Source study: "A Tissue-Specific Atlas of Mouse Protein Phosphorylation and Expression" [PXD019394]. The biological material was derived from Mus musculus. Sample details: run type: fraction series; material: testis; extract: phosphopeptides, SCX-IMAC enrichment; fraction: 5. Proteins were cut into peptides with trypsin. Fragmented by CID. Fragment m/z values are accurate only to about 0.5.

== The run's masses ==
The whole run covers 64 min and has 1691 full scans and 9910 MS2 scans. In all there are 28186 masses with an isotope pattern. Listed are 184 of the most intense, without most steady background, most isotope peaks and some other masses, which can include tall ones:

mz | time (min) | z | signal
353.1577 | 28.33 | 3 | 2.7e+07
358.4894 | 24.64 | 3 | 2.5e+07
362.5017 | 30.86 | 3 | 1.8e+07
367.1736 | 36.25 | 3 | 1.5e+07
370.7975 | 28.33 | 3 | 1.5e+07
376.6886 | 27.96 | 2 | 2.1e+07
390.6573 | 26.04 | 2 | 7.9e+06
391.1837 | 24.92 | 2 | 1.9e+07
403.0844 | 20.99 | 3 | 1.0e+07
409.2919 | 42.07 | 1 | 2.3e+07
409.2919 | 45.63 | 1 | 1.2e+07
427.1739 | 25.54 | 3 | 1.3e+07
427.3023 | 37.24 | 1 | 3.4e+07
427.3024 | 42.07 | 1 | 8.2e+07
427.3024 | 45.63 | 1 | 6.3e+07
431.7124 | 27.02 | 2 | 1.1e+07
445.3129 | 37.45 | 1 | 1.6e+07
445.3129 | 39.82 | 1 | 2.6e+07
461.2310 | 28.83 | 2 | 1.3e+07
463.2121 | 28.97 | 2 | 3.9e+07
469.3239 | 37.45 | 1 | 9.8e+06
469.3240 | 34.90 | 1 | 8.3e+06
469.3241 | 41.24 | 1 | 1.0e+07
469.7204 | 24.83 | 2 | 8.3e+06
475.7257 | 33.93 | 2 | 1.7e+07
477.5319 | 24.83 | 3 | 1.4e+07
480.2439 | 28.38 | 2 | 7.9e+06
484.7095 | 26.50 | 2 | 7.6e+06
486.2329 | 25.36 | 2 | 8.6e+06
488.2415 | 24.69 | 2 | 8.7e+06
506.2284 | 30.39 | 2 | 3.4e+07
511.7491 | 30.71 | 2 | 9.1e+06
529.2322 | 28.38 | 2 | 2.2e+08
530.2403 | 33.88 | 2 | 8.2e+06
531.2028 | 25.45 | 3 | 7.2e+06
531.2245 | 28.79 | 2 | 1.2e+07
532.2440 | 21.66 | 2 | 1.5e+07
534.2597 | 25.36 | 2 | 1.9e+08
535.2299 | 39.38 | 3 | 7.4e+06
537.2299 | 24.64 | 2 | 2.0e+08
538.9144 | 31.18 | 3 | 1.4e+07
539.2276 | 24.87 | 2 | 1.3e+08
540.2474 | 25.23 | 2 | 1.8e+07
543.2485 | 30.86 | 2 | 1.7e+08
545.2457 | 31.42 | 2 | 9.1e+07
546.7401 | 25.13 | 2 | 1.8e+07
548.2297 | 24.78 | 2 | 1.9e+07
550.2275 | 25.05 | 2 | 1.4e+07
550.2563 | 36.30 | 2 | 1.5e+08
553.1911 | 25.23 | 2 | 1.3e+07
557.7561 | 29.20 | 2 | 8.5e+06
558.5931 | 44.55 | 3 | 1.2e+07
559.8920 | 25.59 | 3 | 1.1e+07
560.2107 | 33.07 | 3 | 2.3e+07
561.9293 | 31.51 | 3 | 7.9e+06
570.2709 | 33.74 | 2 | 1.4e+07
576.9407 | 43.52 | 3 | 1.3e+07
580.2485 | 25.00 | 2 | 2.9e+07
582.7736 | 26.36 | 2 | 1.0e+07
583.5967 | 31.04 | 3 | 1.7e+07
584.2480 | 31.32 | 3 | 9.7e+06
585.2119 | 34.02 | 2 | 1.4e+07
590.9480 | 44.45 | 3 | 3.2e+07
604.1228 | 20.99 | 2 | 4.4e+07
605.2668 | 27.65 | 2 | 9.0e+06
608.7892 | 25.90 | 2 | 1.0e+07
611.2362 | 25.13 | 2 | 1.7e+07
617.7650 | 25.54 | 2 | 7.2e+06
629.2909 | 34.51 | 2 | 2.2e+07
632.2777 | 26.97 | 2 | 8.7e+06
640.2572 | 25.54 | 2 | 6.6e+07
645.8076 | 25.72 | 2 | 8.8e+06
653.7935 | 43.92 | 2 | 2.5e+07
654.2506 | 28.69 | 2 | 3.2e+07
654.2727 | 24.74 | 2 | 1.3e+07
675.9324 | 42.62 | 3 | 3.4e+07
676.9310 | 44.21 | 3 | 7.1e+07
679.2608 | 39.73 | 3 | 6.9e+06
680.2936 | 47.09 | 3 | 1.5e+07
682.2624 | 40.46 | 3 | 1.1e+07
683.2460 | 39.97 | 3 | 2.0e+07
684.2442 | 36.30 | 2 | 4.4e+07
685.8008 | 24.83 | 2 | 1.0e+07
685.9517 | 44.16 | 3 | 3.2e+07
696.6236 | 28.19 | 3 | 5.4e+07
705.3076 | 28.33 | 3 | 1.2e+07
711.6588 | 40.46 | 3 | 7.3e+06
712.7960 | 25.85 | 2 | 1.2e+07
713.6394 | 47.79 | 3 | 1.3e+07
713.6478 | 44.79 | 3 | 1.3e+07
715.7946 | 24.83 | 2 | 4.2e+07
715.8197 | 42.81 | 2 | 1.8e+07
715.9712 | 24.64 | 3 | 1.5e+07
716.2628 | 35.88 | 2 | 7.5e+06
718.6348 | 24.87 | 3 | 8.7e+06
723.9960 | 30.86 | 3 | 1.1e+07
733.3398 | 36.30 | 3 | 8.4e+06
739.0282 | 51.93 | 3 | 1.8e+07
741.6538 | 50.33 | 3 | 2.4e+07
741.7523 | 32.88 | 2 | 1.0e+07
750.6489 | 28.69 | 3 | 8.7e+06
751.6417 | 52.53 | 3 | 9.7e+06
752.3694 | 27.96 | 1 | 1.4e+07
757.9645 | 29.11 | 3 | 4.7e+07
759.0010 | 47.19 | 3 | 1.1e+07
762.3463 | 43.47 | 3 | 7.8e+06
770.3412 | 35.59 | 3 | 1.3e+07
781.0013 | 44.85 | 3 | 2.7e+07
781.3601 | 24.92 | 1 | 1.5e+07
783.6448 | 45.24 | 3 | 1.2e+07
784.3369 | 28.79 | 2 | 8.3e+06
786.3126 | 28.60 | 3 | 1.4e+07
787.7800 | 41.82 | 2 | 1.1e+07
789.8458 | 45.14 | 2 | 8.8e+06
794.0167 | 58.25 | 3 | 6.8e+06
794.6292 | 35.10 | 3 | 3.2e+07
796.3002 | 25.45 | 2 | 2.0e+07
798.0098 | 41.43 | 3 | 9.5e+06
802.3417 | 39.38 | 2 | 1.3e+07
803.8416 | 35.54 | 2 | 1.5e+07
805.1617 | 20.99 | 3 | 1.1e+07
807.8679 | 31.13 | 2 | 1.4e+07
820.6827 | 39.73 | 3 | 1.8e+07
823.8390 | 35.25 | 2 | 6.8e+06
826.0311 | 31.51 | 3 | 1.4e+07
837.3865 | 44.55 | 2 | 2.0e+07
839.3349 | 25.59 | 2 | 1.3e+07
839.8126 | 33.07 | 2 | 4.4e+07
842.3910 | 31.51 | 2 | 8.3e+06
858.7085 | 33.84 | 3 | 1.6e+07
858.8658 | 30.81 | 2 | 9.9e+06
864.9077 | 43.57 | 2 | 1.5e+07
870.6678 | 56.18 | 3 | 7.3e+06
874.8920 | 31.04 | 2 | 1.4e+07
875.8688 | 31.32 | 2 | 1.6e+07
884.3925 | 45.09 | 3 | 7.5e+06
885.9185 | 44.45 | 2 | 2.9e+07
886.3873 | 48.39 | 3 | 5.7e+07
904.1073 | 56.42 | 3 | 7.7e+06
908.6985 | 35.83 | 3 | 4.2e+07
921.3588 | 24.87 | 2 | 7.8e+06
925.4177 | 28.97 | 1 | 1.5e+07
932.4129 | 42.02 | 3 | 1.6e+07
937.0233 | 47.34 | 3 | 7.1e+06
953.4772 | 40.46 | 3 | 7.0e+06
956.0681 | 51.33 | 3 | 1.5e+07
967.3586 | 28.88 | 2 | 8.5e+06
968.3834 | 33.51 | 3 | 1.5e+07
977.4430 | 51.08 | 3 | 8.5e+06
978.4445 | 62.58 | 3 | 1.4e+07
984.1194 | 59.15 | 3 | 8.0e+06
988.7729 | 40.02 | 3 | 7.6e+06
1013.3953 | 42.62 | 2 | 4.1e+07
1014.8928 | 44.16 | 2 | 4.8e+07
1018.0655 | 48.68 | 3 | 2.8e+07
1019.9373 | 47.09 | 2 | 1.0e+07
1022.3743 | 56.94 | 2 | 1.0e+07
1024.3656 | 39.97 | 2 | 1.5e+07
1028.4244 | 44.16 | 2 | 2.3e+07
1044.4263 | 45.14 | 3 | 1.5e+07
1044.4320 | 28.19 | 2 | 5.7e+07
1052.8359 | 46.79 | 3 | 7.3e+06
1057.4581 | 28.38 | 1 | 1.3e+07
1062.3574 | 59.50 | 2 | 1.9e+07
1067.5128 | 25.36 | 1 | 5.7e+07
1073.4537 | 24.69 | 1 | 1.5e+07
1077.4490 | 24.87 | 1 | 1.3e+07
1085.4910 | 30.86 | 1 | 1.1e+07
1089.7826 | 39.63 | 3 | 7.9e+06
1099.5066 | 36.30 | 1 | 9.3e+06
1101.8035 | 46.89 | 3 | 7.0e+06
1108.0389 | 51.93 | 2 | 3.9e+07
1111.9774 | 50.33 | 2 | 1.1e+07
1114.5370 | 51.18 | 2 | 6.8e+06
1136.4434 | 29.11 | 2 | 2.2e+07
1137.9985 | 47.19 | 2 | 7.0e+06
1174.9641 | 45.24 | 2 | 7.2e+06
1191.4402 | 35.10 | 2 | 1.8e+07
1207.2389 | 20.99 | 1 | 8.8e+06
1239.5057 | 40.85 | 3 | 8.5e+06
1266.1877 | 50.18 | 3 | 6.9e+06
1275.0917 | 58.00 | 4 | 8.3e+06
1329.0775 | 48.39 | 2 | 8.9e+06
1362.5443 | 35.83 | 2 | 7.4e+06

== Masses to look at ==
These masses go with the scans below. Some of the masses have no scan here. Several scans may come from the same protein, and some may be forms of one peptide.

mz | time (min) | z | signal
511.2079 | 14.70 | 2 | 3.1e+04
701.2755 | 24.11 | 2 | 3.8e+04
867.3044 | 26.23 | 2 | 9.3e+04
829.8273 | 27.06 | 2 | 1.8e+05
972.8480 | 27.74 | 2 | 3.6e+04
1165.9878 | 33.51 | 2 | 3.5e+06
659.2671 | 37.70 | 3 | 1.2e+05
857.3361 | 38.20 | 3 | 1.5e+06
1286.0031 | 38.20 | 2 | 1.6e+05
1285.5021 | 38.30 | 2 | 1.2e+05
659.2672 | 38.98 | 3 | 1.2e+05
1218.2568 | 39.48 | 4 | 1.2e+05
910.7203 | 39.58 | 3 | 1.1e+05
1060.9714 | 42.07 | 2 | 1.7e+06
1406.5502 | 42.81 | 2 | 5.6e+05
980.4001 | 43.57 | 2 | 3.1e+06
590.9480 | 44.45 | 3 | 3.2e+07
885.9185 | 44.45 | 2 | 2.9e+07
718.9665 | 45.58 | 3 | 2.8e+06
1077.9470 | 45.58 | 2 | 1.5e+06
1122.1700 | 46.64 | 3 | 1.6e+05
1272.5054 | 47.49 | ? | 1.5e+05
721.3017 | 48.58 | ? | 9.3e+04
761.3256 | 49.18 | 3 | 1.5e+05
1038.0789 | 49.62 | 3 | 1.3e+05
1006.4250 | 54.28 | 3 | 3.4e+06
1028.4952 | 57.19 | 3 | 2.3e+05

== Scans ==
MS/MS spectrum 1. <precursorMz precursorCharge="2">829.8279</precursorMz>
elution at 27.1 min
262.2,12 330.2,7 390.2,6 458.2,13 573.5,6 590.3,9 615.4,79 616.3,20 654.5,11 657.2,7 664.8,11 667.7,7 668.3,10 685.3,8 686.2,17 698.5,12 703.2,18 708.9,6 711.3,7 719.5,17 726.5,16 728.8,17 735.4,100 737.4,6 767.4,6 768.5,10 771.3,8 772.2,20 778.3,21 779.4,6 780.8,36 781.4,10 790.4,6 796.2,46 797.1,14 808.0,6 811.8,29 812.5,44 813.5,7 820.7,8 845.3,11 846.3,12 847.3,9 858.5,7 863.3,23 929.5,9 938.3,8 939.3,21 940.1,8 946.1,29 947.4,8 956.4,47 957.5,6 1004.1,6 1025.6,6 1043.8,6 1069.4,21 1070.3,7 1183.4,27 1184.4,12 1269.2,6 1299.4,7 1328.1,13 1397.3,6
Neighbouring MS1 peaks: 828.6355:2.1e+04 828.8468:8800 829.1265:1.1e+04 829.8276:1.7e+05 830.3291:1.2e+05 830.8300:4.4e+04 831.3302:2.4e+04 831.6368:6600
Possible identities:
1) SDGSENLC(cam)T(ph)PQQSR, probability 0.99
Fragment matches: 262.2 y2; 390.2 y3; 615.4 y5; 796.2 y6; 956.4 y7; 1069.4 y8; 1183.4 y9; 728.8 y12^2; 590.3 b6; 703.2 b7; 863.3 b8; 1397.3 b12; 698.5 y6-H3PO4; 778.3 y6-H2O; 858.5 y7-H3PO4; 938.3 y7-H2O; 939.3 y7-NH3; 737.4 y13-H3PO4^2; 458.2 b5-H2O; 685.3 b7-H2O; 686.2 b7-NH3; 845.3 b8-H2O; 846.3 b8-NH3; 946.1 b9-H3PO4; 1299.4 b12-H3PO4; 780.8 precursor-H3PO4^2; 820.7 precursor-H2O^2; 616.3 y5+i; 797.1 y6+i; 940.1 y7-NH3+i; 957.5 y7+i; 1070.3 y8+i; 1184.4 y9+i

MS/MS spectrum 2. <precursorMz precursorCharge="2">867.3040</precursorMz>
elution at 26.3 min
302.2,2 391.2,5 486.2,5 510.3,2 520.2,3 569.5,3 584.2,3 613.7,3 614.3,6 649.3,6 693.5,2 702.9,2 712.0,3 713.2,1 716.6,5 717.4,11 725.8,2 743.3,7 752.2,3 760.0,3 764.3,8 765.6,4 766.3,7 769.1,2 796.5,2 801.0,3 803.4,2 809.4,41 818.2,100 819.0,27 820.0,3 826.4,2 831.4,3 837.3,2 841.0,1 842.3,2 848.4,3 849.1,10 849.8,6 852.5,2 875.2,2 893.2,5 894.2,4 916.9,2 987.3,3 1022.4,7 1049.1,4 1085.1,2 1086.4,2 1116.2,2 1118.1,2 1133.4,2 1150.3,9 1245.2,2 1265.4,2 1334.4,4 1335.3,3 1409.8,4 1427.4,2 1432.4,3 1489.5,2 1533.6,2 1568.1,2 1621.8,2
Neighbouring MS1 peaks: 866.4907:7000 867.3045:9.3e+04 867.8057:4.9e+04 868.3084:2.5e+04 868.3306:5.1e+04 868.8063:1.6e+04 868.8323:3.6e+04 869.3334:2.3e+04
Possible identities:
1) SDVS(ph)DQEEDEESER, probability 0.99
Fragment matches: 391.2 y3; 520.2 y4; 649.3 y5; 764.3 y6; 893.2 y7; 1022.4 y8; 1150.3 y9; 1432.4 y11; 766.3 y12^2; 302.2 b3; 584.2 b5; 1334.4 y11-H3PO4; 717.4 y12-H3PO4^2; 486.2 b5-H3PO4; 614.3 b6-H3PO4; 743.3 b7-H3PO4; 987.3 b9-H3PO4; 818.2 precursor-H3PO4^2; 1335.3 y11-H3PO4+i

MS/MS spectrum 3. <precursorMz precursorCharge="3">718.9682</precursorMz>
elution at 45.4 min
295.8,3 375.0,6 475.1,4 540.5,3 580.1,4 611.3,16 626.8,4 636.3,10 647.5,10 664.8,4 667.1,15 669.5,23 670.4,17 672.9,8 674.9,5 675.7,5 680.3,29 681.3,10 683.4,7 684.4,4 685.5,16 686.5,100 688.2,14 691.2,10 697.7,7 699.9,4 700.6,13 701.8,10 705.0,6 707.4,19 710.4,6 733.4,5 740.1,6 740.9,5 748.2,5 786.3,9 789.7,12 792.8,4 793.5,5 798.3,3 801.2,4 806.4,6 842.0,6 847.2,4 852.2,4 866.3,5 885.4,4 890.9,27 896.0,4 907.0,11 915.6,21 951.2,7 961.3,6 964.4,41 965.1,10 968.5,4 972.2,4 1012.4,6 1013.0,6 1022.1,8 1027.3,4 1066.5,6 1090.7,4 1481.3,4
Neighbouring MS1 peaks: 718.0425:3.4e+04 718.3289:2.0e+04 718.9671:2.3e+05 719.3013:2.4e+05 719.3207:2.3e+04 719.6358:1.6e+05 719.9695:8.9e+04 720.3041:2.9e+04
Possible identities:
1) INFSDLDQRS(ph)IGS(ph)DSQGR, probability 0.60
2) INFSDLDQRS(ph)IGSDS(ph)QGR, probability 0.40
These differ only in where the modification sits.
Fragment matches, taking the likeliest candidate: 786.3 y7; 1066.5 y9; 733.4 y12^2; 789.7 y13^2; 890.9 y15^2; 964.4 y16^2; 375.0 b3; 685.5 b11^2; 688.2 y7-H3PO4; 968.5 y9-H3PO4; 626.8 y11-H3PO4^2; 740.9 y13-H3PO4^2; 798.3 y14-H3PO4^2; 842.0 y15-H3PO4^2; 915.6 y16-H3PO4^2; 580.1 b10-H3PO4^2; 636.3 b11-H3PO4^2; 664.8 b12-H3PO4^2; 748.2 b13-H3PO4^2; 667.1 y11-H2O^2 or y11-NH3^2; 686.5 precursor-H3PO4^3

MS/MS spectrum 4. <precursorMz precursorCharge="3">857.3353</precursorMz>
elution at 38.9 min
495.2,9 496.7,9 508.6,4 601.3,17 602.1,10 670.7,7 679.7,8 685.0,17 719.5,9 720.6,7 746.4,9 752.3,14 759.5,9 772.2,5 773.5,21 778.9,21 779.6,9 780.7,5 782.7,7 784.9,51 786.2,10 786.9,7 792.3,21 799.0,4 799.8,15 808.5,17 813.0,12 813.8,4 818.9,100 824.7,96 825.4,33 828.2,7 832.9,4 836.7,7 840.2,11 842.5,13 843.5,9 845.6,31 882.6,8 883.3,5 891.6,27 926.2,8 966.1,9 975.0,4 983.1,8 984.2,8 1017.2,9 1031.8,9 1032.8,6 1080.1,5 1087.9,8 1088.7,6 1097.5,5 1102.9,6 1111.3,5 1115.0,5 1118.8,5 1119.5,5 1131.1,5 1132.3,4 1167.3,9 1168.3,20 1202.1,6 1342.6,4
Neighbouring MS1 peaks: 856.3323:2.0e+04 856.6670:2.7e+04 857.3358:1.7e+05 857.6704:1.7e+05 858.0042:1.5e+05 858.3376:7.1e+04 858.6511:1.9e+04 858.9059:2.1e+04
Possible identities:
1) SMC(cam)ENS(ph)PQTSS(ph)PDLSSEELRR, probability 0.80
2) SMC(cam)ENS(ph)PQTS(ph)SPDLSSEELRR, probability 0.05
These differ only in where the modification sits.
Fragment matches, taking the likeliest candidate: 601.3 y10^2; 778.9 y13^2; 975.0 y16^2; 1031.8 y17^2; 784.9 y19^3; 719.5 y12-H2O^2; 966.1 y16-H2O^2; 983.1 y17-H3PO4^2; 772.2 b6-NH3; 1017.2 b9-H3PO4; 799.0 b14-H3PO4^2; 1111.3 b19-H2O^2; 685.0 y11^2 or b12-H3PO4^2; 842.5 b15-H3PO4^2 or y15-H3PO4^2; 891.6 y15^2 or b15^2; 824.7 precursor-H3PO4^3

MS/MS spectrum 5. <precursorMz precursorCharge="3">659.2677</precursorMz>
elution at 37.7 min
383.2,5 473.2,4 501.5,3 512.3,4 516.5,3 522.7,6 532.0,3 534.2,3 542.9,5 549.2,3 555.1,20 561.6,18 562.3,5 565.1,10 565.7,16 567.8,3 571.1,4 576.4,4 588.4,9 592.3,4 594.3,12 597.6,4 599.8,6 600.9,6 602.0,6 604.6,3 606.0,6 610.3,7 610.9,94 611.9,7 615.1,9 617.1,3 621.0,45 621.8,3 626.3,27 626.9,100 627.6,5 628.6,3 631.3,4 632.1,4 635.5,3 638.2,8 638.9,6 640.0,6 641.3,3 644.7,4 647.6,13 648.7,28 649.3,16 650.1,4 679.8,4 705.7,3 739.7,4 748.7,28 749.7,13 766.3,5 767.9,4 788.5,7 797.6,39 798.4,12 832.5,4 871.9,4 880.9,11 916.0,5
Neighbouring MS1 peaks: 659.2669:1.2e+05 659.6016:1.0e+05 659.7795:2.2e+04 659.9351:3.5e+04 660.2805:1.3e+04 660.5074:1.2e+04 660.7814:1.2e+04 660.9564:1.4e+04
Possible identities:
1) TNS(ph)PSIS(ph)PSM(ox)LSNAEHK, probability 0.75
2) T(ph)NSPSIS(ph)PSM(ox)LSNAEHK, probability 0.15
These differ only in where the modification sits.
Fragment matches, taking the likeliest candidate: 565.7 y10^2; 648.7 y11^2; 797.6 y14^2; 880.9 y15^2; 383.2 b3; 748.7 y13^2 or y14-H3PO4^2; 626.9 precursor-H3PO4^3

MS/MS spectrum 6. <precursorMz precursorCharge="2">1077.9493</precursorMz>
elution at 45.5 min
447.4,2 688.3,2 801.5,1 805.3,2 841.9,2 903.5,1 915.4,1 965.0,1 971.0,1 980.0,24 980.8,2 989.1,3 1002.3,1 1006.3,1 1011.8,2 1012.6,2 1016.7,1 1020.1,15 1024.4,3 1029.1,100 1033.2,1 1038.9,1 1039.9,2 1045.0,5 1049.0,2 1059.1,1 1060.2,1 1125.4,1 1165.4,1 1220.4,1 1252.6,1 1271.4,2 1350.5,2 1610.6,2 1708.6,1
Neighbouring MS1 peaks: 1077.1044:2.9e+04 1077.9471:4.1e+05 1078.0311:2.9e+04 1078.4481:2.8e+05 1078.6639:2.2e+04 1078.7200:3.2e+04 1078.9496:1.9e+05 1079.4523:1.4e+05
Possible identities:
1) INFSDLDQRS(ph)IGS(ph)DSQGR, probability 0.85
Fragment matches: 447.4 y4; 1350.5 y11; 805.3 b7; 688.3 y7-H3PO4; 801.5 y8-H3PO4; 1252.6 y11-H3PO4; 841.9 y15-H3PO4^2; 1271.4 b11-H3PO4; 1610.6 b14-H3PO4; 1029.1 precursor-H3PO4^2

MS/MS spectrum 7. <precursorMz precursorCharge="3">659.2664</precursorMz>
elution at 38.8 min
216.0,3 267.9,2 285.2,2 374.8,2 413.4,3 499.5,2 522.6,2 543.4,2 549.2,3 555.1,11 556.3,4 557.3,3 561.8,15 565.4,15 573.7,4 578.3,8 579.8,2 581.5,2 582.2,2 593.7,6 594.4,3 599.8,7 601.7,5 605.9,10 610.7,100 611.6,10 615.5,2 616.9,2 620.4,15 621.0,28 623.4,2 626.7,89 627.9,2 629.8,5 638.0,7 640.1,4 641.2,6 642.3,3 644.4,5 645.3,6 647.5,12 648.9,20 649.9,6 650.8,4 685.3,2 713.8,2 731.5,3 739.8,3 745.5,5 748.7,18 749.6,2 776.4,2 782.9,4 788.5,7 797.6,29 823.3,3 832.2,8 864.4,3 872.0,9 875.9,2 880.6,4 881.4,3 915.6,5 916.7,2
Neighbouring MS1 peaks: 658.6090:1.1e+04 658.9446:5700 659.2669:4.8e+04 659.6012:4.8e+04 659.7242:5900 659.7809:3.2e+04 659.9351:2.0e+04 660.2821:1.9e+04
Possible identities:
1) TNS(ph)PSIS(ph)PSM(ox)LSNAEHK, probability 0.85
2) TNSPS(ph)IS(ph)PSM(ox)LSNAEHK, probability 0.10
These differ only in where the modification sits.
Fragment matches, taking the likeliest candidate: 685.3 y6; 565.4 y10^2; 648.9 y11^2; 797.6 y14^2; 216.0 b2; 599.8 y11-H3PO4^2; 832.2 y15-H3PO4^2; 872.0 y15-H2O^2; 285.2 b3-H3PO4; 748.7 y13^2 or y14-H3PO4^2; 626.7 precursor-H3PO4^3

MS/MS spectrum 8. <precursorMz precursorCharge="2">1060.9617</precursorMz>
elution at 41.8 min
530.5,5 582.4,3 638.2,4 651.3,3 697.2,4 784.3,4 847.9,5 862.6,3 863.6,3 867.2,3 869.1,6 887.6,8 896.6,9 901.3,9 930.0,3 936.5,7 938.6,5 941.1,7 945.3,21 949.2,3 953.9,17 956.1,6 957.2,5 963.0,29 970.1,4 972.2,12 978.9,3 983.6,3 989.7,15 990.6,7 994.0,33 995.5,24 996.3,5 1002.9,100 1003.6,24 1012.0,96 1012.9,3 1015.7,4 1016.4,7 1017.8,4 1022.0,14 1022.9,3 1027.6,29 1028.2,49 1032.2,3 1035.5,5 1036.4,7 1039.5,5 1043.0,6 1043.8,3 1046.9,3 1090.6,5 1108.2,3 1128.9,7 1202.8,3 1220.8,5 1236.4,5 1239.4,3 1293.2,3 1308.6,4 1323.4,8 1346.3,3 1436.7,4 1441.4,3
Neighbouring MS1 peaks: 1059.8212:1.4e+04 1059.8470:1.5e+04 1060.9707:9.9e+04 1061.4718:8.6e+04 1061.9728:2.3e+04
Possible identities:
1) AC(cam)PDLQLSATS(ph)ISS(ph)GPTKK, probability 0.20
2) AC(cam)PDLQLS(ph)ATSISS(ph)GPTKK, probability 0.20
3) AC(cam)PDLQLSAT(ph)SISS(ph)GPTKK, probability 0.15
4) AC(cam)PDLQLS(ph)ATSIS(ph)SGPTKK, probability 0.05
These differ only in where the modification sits.
Fragment matches, taking the likeliest candidate: 530.5 y5; 697.2 y6; 784.3 y7; 1236.4 y11; 1436.7 y13; 945.3 y17^2; 896.6 y17-H3PO4^2; 938.6 b9-H2O; 1039.5 b10-H2O; 1012.0 precursor-H3PO4^2

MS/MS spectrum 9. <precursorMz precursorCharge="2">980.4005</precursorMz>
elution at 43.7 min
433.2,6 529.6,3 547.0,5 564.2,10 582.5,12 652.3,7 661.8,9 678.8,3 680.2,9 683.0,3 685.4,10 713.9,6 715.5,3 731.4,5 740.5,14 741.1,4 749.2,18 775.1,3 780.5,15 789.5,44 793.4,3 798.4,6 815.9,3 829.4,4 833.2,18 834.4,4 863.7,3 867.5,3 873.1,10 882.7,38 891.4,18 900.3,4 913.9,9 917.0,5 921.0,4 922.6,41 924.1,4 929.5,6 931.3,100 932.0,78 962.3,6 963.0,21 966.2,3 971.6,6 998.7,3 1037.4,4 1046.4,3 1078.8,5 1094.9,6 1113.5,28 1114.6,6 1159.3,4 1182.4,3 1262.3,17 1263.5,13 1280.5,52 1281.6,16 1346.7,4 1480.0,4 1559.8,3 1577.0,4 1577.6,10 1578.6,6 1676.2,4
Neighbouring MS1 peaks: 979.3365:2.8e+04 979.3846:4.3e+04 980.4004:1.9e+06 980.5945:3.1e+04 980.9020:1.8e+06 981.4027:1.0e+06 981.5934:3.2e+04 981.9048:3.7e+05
Possible identities:
1) TNS(ph)PSIS(ph)PSMLSNAEHK, probability 0.70
2) T(ph)NSPSIS(ph)PSMLSNAEHK, probability 0.25
These differ only in where the modification sits.
Fragment matches, taking the likeliest candidate: 685.4 y6; 798.4 y7; 929.5 y8; 1113.5 y10; 1280.5 y11; 1577.6 y14; 789.5 y14^2; 873.1 y15^2; 680.2 b6; 1182.4 y11-H3PO4; 740.5 y14-H3PO4^2; 749.2 b7-H3PO4; 1578.6 b15-H3PO4; 652.3 a6; 931.3 precursor-H3PO4^2; 1114.6 y10+i; 1281.6 y11+i

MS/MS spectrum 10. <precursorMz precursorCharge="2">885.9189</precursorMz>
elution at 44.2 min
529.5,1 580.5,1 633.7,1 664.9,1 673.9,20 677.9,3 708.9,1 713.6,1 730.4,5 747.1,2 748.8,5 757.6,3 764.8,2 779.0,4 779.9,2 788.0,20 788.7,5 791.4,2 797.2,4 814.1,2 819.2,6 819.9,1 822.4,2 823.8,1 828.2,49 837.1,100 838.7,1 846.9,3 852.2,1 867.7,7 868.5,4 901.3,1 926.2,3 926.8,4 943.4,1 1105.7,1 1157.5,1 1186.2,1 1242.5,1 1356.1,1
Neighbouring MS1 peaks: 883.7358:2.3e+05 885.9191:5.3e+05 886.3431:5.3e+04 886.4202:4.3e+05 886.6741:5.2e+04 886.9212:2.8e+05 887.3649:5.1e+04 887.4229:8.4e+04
Possible identities:
1) GSLS(ph)PRS(ph)PVSNLQLR, probability 0.98
Fragment matches: 730.4 y6; 673.9 y11^2; 757.6 y12^2; 764.8 y13-H3PO4^2; 747.1 b7-H3PO4; 828.2 b7-NH3; 943.4 b9-H3PO4; 837.1 precursor-H3PO4^2

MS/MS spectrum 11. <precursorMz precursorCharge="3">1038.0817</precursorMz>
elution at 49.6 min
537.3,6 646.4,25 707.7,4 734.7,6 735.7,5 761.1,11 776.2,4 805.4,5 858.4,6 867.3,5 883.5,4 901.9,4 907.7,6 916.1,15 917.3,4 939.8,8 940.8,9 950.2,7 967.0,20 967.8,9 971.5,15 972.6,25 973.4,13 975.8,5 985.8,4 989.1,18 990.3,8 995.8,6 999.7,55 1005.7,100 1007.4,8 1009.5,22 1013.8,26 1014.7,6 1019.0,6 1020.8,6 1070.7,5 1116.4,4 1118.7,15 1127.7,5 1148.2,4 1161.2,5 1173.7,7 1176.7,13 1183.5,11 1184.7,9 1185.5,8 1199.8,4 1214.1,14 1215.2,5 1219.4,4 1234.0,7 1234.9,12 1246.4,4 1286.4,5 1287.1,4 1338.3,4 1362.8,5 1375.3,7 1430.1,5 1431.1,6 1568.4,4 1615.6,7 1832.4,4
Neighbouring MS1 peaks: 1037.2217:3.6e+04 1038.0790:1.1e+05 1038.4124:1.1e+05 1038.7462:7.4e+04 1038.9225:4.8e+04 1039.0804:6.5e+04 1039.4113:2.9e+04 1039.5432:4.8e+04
Possible identities:
1) RQFDEESLES(ph)FS(ph)S(ph)M(ox)PDPIDPTTVTK, probability 0.50
2) RQFDEES(ph)LES(ph)FSS(ph)M(ox)PDPIDPTTVTK, probability 0.20
3) RQFDEES(ph)LESFS(ph)S(ph)M(ox)PDPIDPTTVTK, probability 0.15
4) RQFDEES(ph)LES(ph)FS(ph)SM(ox)PDPIDPTTVTK, probability 0.10
These differ only in where the modification sits.
Fragment matches, taking the likeliest candidate: 646.4 y6; 761.1 y7; 971.5 y9; 1183.5 y11; 805.4 b6; 1615.6 b12; 1013.8 b15^2; 1176.7 b18^2; 940.8 y16-H3PO4^2; 1234.9 y21-H3PO4^2; 1116.4 b9-H2O; 916.1 b14-H3PO4^2; 1070.7 b17-H3PO4^2; 1127.7 b18-H3PO4^2; 1005.7 precursor-H3PO4^3

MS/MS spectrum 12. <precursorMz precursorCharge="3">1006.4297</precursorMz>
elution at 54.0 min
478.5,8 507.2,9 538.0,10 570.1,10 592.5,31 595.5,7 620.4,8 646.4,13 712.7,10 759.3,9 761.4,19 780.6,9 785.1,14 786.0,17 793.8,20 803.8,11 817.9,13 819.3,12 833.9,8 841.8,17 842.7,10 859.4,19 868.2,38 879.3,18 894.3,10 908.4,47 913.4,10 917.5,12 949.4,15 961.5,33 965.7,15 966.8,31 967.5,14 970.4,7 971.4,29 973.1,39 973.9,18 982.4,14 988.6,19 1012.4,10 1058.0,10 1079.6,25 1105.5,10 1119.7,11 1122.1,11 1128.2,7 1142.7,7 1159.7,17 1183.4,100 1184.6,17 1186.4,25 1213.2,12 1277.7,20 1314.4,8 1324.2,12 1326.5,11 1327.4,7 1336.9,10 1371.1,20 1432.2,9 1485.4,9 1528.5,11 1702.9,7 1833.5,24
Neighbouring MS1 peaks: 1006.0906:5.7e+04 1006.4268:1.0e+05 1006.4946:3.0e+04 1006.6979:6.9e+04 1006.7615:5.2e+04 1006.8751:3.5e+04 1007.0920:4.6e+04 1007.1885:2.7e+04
Possible identities:
1) RQFDEES(ph)LES(ph)FSSMPDPIDPTTVTK as its M+1 isotope, probability 0.45
2) RQFDEES(ph)LESFS(ph)SMPDPIDPTTVTK as its M+1 isotope, probability 0.20
3) RQFDEESLES(ph)FS(ph)SMPDPIDPTTVTK as its M+1 isotope, probability 0.20
These differ only in where the modification sits.
Fragment matches, taking the likeliest candidate: 646.4 y6; 761.4 y7; 971.4 y9; 1183.4 y11; 592.5 y11^2; 1314.4 y12; 966.8 y17^2; 1528.5 b11; 1833.5 b14; 965.7 b15^2; 1128.2 b18^2; 1122.1 y20-H3PO4^2; 759.3 b12-H3PO4^2; 868.2 b14-H3PO4^2; 908.4 b14-H2O^2; 1079.6 b18-H3PO4^2; 1326.5 b22-H2O^2; 917.5 b14^2 or y17-H3PO4^2; 973.1 precursor-H3PO4^3; 1184.6 y11+i

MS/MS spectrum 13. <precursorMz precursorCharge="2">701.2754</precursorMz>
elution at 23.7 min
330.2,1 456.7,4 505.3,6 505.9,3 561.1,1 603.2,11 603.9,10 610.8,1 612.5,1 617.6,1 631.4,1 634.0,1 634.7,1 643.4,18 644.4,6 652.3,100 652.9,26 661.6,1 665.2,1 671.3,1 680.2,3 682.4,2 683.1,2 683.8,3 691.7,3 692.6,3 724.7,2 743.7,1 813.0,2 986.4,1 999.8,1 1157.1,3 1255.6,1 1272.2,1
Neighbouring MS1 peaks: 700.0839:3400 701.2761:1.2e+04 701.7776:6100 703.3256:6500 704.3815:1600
Possible identities:
1) (pyro)-QNS(ph)PAGS(ph)KENVK, probability 0.90
Fragment matches: 505.3 y9^2; 652.3 precursor-H3PO4^2

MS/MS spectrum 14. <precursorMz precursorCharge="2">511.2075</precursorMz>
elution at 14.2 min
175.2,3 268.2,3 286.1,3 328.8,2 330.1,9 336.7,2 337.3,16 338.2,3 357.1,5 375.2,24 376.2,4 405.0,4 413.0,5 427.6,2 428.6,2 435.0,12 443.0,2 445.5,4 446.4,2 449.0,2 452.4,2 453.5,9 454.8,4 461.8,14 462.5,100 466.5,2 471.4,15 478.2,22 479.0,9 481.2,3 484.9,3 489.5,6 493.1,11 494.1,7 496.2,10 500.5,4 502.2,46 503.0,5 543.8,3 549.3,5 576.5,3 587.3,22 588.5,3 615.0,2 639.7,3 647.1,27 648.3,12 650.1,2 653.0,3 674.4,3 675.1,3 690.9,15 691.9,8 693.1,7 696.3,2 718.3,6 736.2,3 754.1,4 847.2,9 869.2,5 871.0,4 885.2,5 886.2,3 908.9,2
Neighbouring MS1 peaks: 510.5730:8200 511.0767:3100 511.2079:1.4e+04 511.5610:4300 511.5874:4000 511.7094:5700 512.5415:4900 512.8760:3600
Possible identities:
1) (pyro)-QRS(ph)PDAER, probability 0.98
Fragment matches: 175.2 y1; 375.2 y3; 587.3 y5; 268.2 b2; 435.0 b3; 647.1 b5; 718.3 b6; 847.2 b7; 357.1 y3-H2O; 736.2 y6-H2O; 337.3 b3-H3PO4; 549.3 b5-H3PO4; 462.5 precursor-H3PO4^2; 502.2 precursor-H2O^2; 376.2 y3+i; 588.5 y5+i

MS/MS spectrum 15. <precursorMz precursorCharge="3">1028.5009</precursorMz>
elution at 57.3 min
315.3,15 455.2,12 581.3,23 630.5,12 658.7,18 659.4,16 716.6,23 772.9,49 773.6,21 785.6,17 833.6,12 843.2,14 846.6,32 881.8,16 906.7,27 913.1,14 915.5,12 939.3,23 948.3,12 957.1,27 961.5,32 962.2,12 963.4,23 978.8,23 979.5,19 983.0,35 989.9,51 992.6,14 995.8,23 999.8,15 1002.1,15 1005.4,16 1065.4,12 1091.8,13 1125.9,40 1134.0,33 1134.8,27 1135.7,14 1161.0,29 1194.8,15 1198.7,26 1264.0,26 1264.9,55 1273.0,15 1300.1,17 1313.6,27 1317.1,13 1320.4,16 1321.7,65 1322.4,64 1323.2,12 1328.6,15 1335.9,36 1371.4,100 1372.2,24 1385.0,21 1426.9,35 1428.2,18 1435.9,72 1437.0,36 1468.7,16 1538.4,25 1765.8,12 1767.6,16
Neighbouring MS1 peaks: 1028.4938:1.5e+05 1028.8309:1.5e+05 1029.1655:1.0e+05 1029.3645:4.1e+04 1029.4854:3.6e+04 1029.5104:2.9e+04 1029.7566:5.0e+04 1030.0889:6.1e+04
Possible identities:
1) IVEVDMEC(cam)QTDAFLDRPPT(ph)PLFIPAK as its M+1 isotope, probability 0.98
Fragment matches: 315.3 y3; 785.6 y7; 716.6 y12^2; 772.9 y13^2; 846.6 y14^2; 939.3 y16^2; 989.9 y17^2; 1134.0 y19^2; 1198.7 y20^2; 1264.0 y21^2; 843.2 y21^3; 1321.7 y22^2; 1371.4 y23^2; 1435.9 y24^2; 1320.4 b11; 962.2 b16^2; 1328.6 b22^2; 1385.0 b23^2; 1468.7 b25^2; 1322.4 y23-H3PO4^2; 1335.9 b23-H3PO4^2; 948.3 a8 or y8-H2O; 995.8 precursor-H3PO4^3

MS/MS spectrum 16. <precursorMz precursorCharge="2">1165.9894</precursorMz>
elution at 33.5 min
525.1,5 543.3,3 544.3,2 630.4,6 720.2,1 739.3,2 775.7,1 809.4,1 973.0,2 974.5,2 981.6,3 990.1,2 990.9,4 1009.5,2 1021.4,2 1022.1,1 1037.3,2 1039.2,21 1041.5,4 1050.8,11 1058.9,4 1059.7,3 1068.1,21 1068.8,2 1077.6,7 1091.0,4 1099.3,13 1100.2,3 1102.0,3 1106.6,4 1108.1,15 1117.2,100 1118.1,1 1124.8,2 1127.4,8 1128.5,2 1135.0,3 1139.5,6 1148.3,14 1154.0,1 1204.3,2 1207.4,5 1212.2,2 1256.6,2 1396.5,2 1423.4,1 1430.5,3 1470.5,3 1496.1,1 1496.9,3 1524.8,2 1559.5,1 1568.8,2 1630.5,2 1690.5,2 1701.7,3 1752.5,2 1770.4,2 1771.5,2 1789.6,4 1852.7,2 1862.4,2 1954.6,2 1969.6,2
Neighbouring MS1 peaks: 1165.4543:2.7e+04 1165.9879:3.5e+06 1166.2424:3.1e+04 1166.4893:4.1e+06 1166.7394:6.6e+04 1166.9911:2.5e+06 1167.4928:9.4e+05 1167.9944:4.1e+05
Possible identities:
1) SS(ph)PKEEVAS(ph)EPEEAASPTTPK, probability 0.80
2) S(ph)SPKEEVAS(ph)EPEEAASPTTPK, probability 0.20
These differ only in where the modification sits.
Fragment matches, taking the likeliest candidate: 543.3 y5; 630.4 y6; 1127.4 y11; 1256.6 y12; 1039.2 y19^2; 1204.3 b10; 1430.5 b12; 1701.7 b15; 981.6 y18-H2O^2; 990.1 y19-H3PO4^2; 739.3 b7-H3PO4; 1106.6 b10-H3PO4; 1117.2 precursor-H3PO4^2; 1128.5 y11+i

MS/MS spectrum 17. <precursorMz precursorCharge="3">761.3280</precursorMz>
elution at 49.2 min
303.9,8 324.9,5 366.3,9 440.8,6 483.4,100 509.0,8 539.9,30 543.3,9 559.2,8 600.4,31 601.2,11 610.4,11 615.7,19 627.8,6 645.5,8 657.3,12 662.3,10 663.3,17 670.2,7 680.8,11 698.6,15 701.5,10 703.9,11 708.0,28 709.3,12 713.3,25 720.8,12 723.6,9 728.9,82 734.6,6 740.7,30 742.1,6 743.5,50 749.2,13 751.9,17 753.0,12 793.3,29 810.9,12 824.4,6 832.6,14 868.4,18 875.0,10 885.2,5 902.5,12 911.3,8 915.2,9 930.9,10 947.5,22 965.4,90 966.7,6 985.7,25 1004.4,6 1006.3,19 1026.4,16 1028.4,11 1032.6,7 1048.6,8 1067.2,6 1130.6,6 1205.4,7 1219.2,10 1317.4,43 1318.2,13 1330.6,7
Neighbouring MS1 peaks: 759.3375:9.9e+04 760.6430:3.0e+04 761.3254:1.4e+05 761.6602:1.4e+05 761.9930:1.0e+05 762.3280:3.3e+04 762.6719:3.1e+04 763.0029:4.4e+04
Possible identities:
1) GMDTEKMS(ph)PFLPS(ph)TPTNLR, probability 0.60
2) GMDTEKMS(ph)PFLPST(ph)PTNLR, probability 0.25
3) GMDTEKMS(ph)PFLPSTPT(ph)NLR, probability 0.05
These differ only in where the modification sits.
Fragment matches, taking the likeliest candidate: 600.4 y5; 701.5 y6; 868.4 y7; 965.4 y8; 483.4 y8^2; 539.9 y9^2; 810.9 y13^2; 875.0 y14^2; 303.9 b3; 662.3 b6; 793.3 b7; 1317.4 b11; 708.0 b12^2; 947.5 y8-H2O; 627.8 y16-H3PO4^3; 610.4 b11-H3PO4^2; 728.9 precursor-H3PO4^3; 601.2 y5+i

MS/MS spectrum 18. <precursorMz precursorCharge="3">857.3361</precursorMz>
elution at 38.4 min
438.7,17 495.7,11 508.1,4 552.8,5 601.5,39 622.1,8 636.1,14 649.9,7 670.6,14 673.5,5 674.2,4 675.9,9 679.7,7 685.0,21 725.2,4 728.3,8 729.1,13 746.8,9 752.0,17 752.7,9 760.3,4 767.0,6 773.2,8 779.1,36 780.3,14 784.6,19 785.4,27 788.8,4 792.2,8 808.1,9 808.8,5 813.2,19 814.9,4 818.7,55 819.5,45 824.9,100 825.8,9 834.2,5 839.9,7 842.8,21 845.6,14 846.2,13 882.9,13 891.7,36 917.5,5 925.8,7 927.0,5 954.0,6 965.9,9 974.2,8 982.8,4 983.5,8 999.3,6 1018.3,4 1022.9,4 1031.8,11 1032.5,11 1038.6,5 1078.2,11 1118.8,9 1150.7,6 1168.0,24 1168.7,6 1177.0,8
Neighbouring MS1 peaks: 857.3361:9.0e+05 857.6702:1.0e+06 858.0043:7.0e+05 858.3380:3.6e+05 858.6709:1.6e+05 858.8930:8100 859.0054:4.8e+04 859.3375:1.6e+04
Possible identities:
1) SMC(cam)ENS(ph)PQTSS(ph)PDLSSEELRR, probability 0.95
Fragment matches: 438.7 y7^2; 601.5 y10^2; 728.3 y12^2; 779.1 y13^2; 508.1 b4; 622.1 b5; 999.3 b17^2; 636.1 y11-H3PO4^2 or b11-H3PO4^2; 685.0 y11^2 or b12-H3PO4^2; 891.7 y15^2 or b15^2; 824.9 precursor-H3PO4^3

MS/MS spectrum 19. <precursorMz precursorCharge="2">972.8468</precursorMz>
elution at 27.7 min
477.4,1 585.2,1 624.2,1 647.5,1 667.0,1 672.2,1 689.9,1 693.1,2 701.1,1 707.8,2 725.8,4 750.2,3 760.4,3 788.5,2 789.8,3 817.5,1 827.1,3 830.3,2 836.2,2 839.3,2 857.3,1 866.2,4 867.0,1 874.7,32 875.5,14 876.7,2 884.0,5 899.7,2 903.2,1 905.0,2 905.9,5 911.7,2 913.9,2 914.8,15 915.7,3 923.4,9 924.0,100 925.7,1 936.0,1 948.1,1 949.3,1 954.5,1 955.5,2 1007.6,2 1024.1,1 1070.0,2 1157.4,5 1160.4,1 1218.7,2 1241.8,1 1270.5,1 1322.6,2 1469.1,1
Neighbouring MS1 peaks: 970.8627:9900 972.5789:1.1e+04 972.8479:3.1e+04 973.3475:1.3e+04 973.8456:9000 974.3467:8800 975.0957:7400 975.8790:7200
Possible identities:
1) S(ph)YEQSLS(ph)DSSSHSQDK, probability 0.40
2) S(ph)YEQSLSDS(ph)SSHSQDK, probability 0.15
3) S(ph)YEQSLSDSS(ph)SHSQDK, probability 0.10
4) SYEQS(ph)LS(ph)DSSSHSQDK, probability 0.05
These differ only in where the modification sits.
Fragment matches, taking the likeliest candidate: 857.3 b7-H3PO4; 760.4 a6; 924.0 precursor-H3PO4^2

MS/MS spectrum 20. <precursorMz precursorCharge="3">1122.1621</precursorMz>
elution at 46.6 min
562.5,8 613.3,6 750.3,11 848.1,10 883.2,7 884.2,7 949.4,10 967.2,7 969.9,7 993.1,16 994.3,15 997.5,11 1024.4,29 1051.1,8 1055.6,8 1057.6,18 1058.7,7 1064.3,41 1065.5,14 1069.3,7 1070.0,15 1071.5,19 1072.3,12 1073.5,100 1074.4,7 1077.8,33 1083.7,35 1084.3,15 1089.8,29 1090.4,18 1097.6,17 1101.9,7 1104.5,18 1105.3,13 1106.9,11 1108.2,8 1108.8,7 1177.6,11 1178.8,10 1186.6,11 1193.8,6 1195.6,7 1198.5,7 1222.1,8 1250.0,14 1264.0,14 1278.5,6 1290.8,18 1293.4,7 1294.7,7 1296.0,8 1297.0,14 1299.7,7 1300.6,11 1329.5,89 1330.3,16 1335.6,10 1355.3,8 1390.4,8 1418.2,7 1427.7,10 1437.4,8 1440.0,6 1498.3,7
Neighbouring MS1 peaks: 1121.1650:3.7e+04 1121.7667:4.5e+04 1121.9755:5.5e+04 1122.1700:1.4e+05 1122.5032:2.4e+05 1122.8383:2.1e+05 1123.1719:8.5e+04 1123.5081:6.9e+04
Possible identities:
1) NQENVSHLSVSS(ph)AS(ph)PTSSVASAAGSVTSSSLQK, probability 0.15
2) NQENVSHLSVSSAS(ph)PTSS(ph)VASAAGSVTSSSLQK, probability 0.10
3) NQENVSHLSVSSAS(ph)PTS(ph)SVASAAGSVTSSSLQK, probability 0.05
4) NQENVSHLSVSSAS(ph)PTSSVASAAGS(ph)VTSSSLQK, probability 0.05
These differ only in where the modification sits.
Fragment matches, taking the likeliest candidate: 562.5 y5; 750.3 y7; 1064.3 y11; 883.2 y19^2; 1222.1 y25^2; 1278.5 y26^2; 1084.3 y32^3; 1195.6 b11; 1186.6 b23^2; 1335.6 b13-H3PO4; 1101.9 b22-H3PO4^2; 1177.6 b11-H2O or b23-H2O^2; 1089.8 precursor-H3PO4^3; 1065.5 y11+i

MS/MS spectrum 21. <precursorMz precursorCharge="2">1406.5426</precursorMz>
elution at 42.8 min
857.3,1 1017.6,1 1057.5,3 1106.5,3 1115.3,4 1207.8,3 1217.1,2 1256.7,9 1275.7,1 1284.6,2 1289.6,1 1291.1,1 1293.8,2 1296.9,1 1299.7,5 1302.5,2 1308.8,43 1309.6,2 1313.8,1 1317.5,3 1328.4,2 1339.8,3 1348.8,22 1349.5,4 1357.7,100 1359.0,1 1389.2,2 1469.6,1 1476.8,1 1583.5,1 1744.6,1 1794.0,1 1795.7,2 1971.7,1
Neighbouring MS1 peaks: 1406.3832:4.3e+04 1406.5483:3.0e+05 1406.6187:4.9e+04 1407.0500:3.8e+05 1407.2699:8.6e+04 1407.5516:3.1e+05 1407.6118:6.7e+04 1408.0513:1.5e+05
Possible identities:
1) SDVS(ph)DQEEDEES(ph)ERC(cam)PVSINLSK, probability 0.65
2) S(ph)DVSDQEEDEES(ph)ERC(cam)PVSINLSK, probability 0.20
These differ only in where the modification sits.
Fragment matches, taking the likeliest candidate: 1115.3 y18^2; 1256.7 y21-H3PO4^2; 1057.5 a9; 1357.7 precursor-H3PO4^2

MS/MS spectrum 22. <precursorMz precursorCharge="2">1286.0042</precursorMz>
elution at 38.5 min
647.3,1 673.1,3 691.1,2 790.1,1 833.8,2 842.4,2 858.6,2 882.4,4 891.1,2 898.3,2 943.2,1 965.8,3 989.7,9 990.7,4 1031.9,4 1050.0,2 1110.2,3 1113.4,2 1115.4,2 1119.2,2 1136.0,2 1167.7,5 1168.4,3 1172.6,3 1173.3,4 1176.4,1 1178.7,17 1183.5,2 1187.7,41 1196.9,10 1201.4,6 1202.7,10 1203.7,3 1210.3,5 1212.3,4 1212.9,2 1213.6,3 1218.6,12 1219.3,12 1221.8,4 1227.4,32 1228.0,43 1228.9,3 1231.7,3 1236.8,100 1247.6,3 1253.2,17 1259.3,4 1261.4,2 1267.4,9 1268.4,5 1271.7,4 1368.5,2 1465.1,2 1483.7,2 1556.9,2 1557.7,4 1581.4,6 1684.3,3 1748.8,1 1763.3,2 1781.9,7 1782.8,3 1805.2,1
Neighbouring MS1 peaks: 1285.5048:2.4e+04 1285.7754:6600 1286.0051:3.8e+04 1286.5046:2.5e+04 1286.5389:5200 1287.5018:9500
Possible identities:
1) SMC(cam)ENS(ph)PQTSS(ph)PDLSSEELRR as its M+1 isotope, probability 0.70
2) SMC(cam)ENS(ph)PQTS(ph)SPDLSSEELRR as its M+1 isotope, probability 0.05
These differ only in where the modification sits.
Fragment matches, taking the likeliest candidate: 989.7 y8; 1781.9 y15; 1202.7 b10; 1581.4 b13; 1271.7 b11-H3PO4; 1368.5 b12-H3PO4; 1483.7 b13-H3PO4; 1236.8 precursor-H3PO4^2; 990.7 y8+i; 1203.7 b10+i; 1782.8 y15+i

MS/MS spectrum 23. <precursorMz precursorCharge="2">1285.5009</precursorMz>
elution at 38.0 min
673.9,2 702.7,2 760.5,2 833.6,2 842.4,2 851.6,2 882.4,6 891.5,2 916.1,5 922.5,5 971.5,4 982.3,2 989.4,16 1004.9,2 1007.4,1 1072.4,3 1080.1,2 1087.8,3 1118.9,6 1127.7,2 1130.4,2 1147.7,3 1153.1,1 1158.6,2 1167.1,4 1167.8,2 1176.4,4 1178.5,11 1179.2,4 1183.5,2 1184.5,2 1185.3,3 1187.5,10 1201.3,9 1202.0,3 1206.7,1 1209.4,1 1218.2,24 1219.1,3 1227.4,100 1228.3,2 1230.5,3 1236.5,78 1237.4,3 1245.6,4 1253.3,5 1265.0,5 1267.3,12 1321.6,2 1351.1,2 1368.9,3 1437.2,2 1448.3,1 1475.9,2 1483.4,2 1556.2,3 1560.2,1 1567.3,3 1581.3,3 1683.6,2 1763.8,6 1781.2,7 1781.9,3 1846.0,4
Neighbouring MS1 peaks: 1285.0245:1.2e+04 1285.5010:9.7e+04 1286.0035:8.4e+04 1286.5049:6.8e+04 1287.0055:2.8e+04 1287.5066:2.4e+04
Possible identities:
1) SMC(cam)ENS(ph)PQTSS(ph)PDLSSEELRR, probability 0.25
2) S(ph)MC(cam)ENSPQTSS(ph)PDLSSEELRR, probability 0.15
3) S(ph)MC(cam)ENSPQTS(ph)SPDLSSEELRR, probability 0.10
4) S(ph)MC(cam)ENS(ph)PQTSSPDLSSEELRR, probability 0.10
These differ only in where the modification sits.
Fragment matches, taking the likeliest candidate: 989.4 y8; 1201.3 y10; 1176.4 y19^2; 1202.0 b10; 1581.3 b13; 1781.2 b15; 1683.6 y15-H3PO4; 916.1 b8-H3PO4; 1351.1 b11-H2O; 1483.4 b13-H3PO4; 1236.5 precursor-H3PO4^2

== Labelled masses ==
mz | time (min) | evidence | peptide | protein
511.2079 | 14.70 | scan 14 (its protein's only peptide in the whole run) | (pyro)-QRS(ph)PDAER | Fam118a (rests on one peptide)
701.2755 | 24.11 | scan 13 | (pyro)-QNS(ph)PAGS(ph)KENVK | Atxn2
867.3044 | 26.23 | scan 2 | SDVS(ph)DQEEDEESER | Pcm1
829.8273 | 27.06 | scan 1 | SDGSENLC(cam)T(ph)PQQSR | Pcm1
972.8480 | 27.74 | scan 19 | S(ph)YEQSLS(ph)DSSSHSQDK (only a guess) | Mllt10, if the peptide is right
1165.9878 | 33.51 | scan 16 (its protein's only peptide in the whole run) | SS(ph)PKEEVAS(ph)EPEEAASPTTPK (site uncertain) | Nop56 (rests on one peptide)
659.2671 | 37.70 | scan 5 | TNS(ph)PSIS(ph)PSM(ox)LSNAEHK (site uncertain) | Atxn2
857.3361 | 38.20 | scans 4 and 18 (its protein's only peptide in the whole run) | SMC(cam)ENS(ph)PQTSS(ph)PDLSSEELRR | Atxn3 (rests on one peptide)
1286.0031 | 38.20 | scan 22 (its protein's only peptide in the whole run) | SMC(cam)ENS(ph)PQTSS(ph)PDLSSEELRR as its M+1 isotope (uncertain) | Atxn3, if the peptide is right (rests on one peptide)
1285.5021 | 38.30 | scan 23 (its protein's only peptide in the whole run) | SMC(cam)ENS(ph)PQTSS(ph)PDLSSEELRR (only a guess) | Atxn3, if the peptide is right (rests on one peptide)
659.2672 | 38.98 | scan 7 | TNS(ph)PSIS(ph)PSM(ox)LSNAEHK (site uncertain) | Atxn2
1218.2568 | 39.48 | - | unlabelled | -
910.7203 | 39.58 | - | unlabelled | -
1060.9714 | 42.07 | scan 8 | AC(cam)PDLQLSATS(ph)ISS(ph)GPTKK (only a guess) | Pcm1, if the peptide is right
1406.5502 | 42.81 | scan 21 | SDVS(ph)DQEEDEES(ph)ERC(cam)PVSINLSK (site uncertain) | Pcm1
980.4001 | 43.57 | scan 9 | TNS(ph)PSIS(ph)PSMLSNAEHK (site uncertain) | Atxn2
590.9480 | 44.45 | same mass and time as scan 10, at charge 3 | GSLS(ph)PRS(ph)PVSNLQLR | Mllt10
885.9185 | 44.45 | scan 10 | GSLS(ph)PRS(ph)PVSNLQLR | Mllt10
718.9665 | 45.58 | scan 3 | INFSDLDQRS(ph)IGS(ph)DSQGR (site uncertain) | Pcm1
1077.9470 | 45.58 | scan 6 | INFSDLDQRS(ph)IGS(ph)DSQGR | Pcm1
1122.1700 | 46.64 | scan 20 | NQENVSHLSVSS(ph)AS(ph)PTSSVASAAGSVTSSSLQK (only a guess) | Mllt10, if the peptide is right
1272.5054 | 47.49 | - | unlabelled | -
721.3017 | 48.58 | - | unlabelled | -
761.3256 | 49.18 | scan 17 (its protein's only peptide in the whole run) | GMDTEKMS(ph)PFLPS(ph)TPTNLR (site uncertain) | Rnf212 (rests on one peptide)
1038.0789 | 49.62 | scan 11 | RQFDEESLES(ph)FS(ph)S(ph)M(ox)PDPIDPTTVTK (site uncertain) | Pcm1
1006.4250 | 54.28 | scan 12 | RQFDEES(ph)LES(ph)FSSMPDPIDPTTVTK as its M+1 isotope (site uncertain) | Pcm1
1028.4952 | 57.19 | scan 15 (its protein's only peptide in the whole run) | IVEVDMEC(cam)QTDAFLDRPPT(ph)PLFIPAK as its M+1 isotope | Rsph3a (or a close relative) (rests on one peptide)

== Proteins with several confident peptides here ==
- Scans 1, 2, 3, 6, 11, 12 and 21: 5 peptides of Pericentriolar material 1 protein (Pcm1, Q9R0L6). These scans cover residues 107-124, 867-880, 1248-1272 and 1766-1788 of its 2025 residues. Scan 8 may belong here too.
- Scans 5, 7, 9 and 13: 2 peptides of Ataxin-2 (Atxn2, O70305). These scans cover residues 725-736 and 830-846 of its 1285 residues.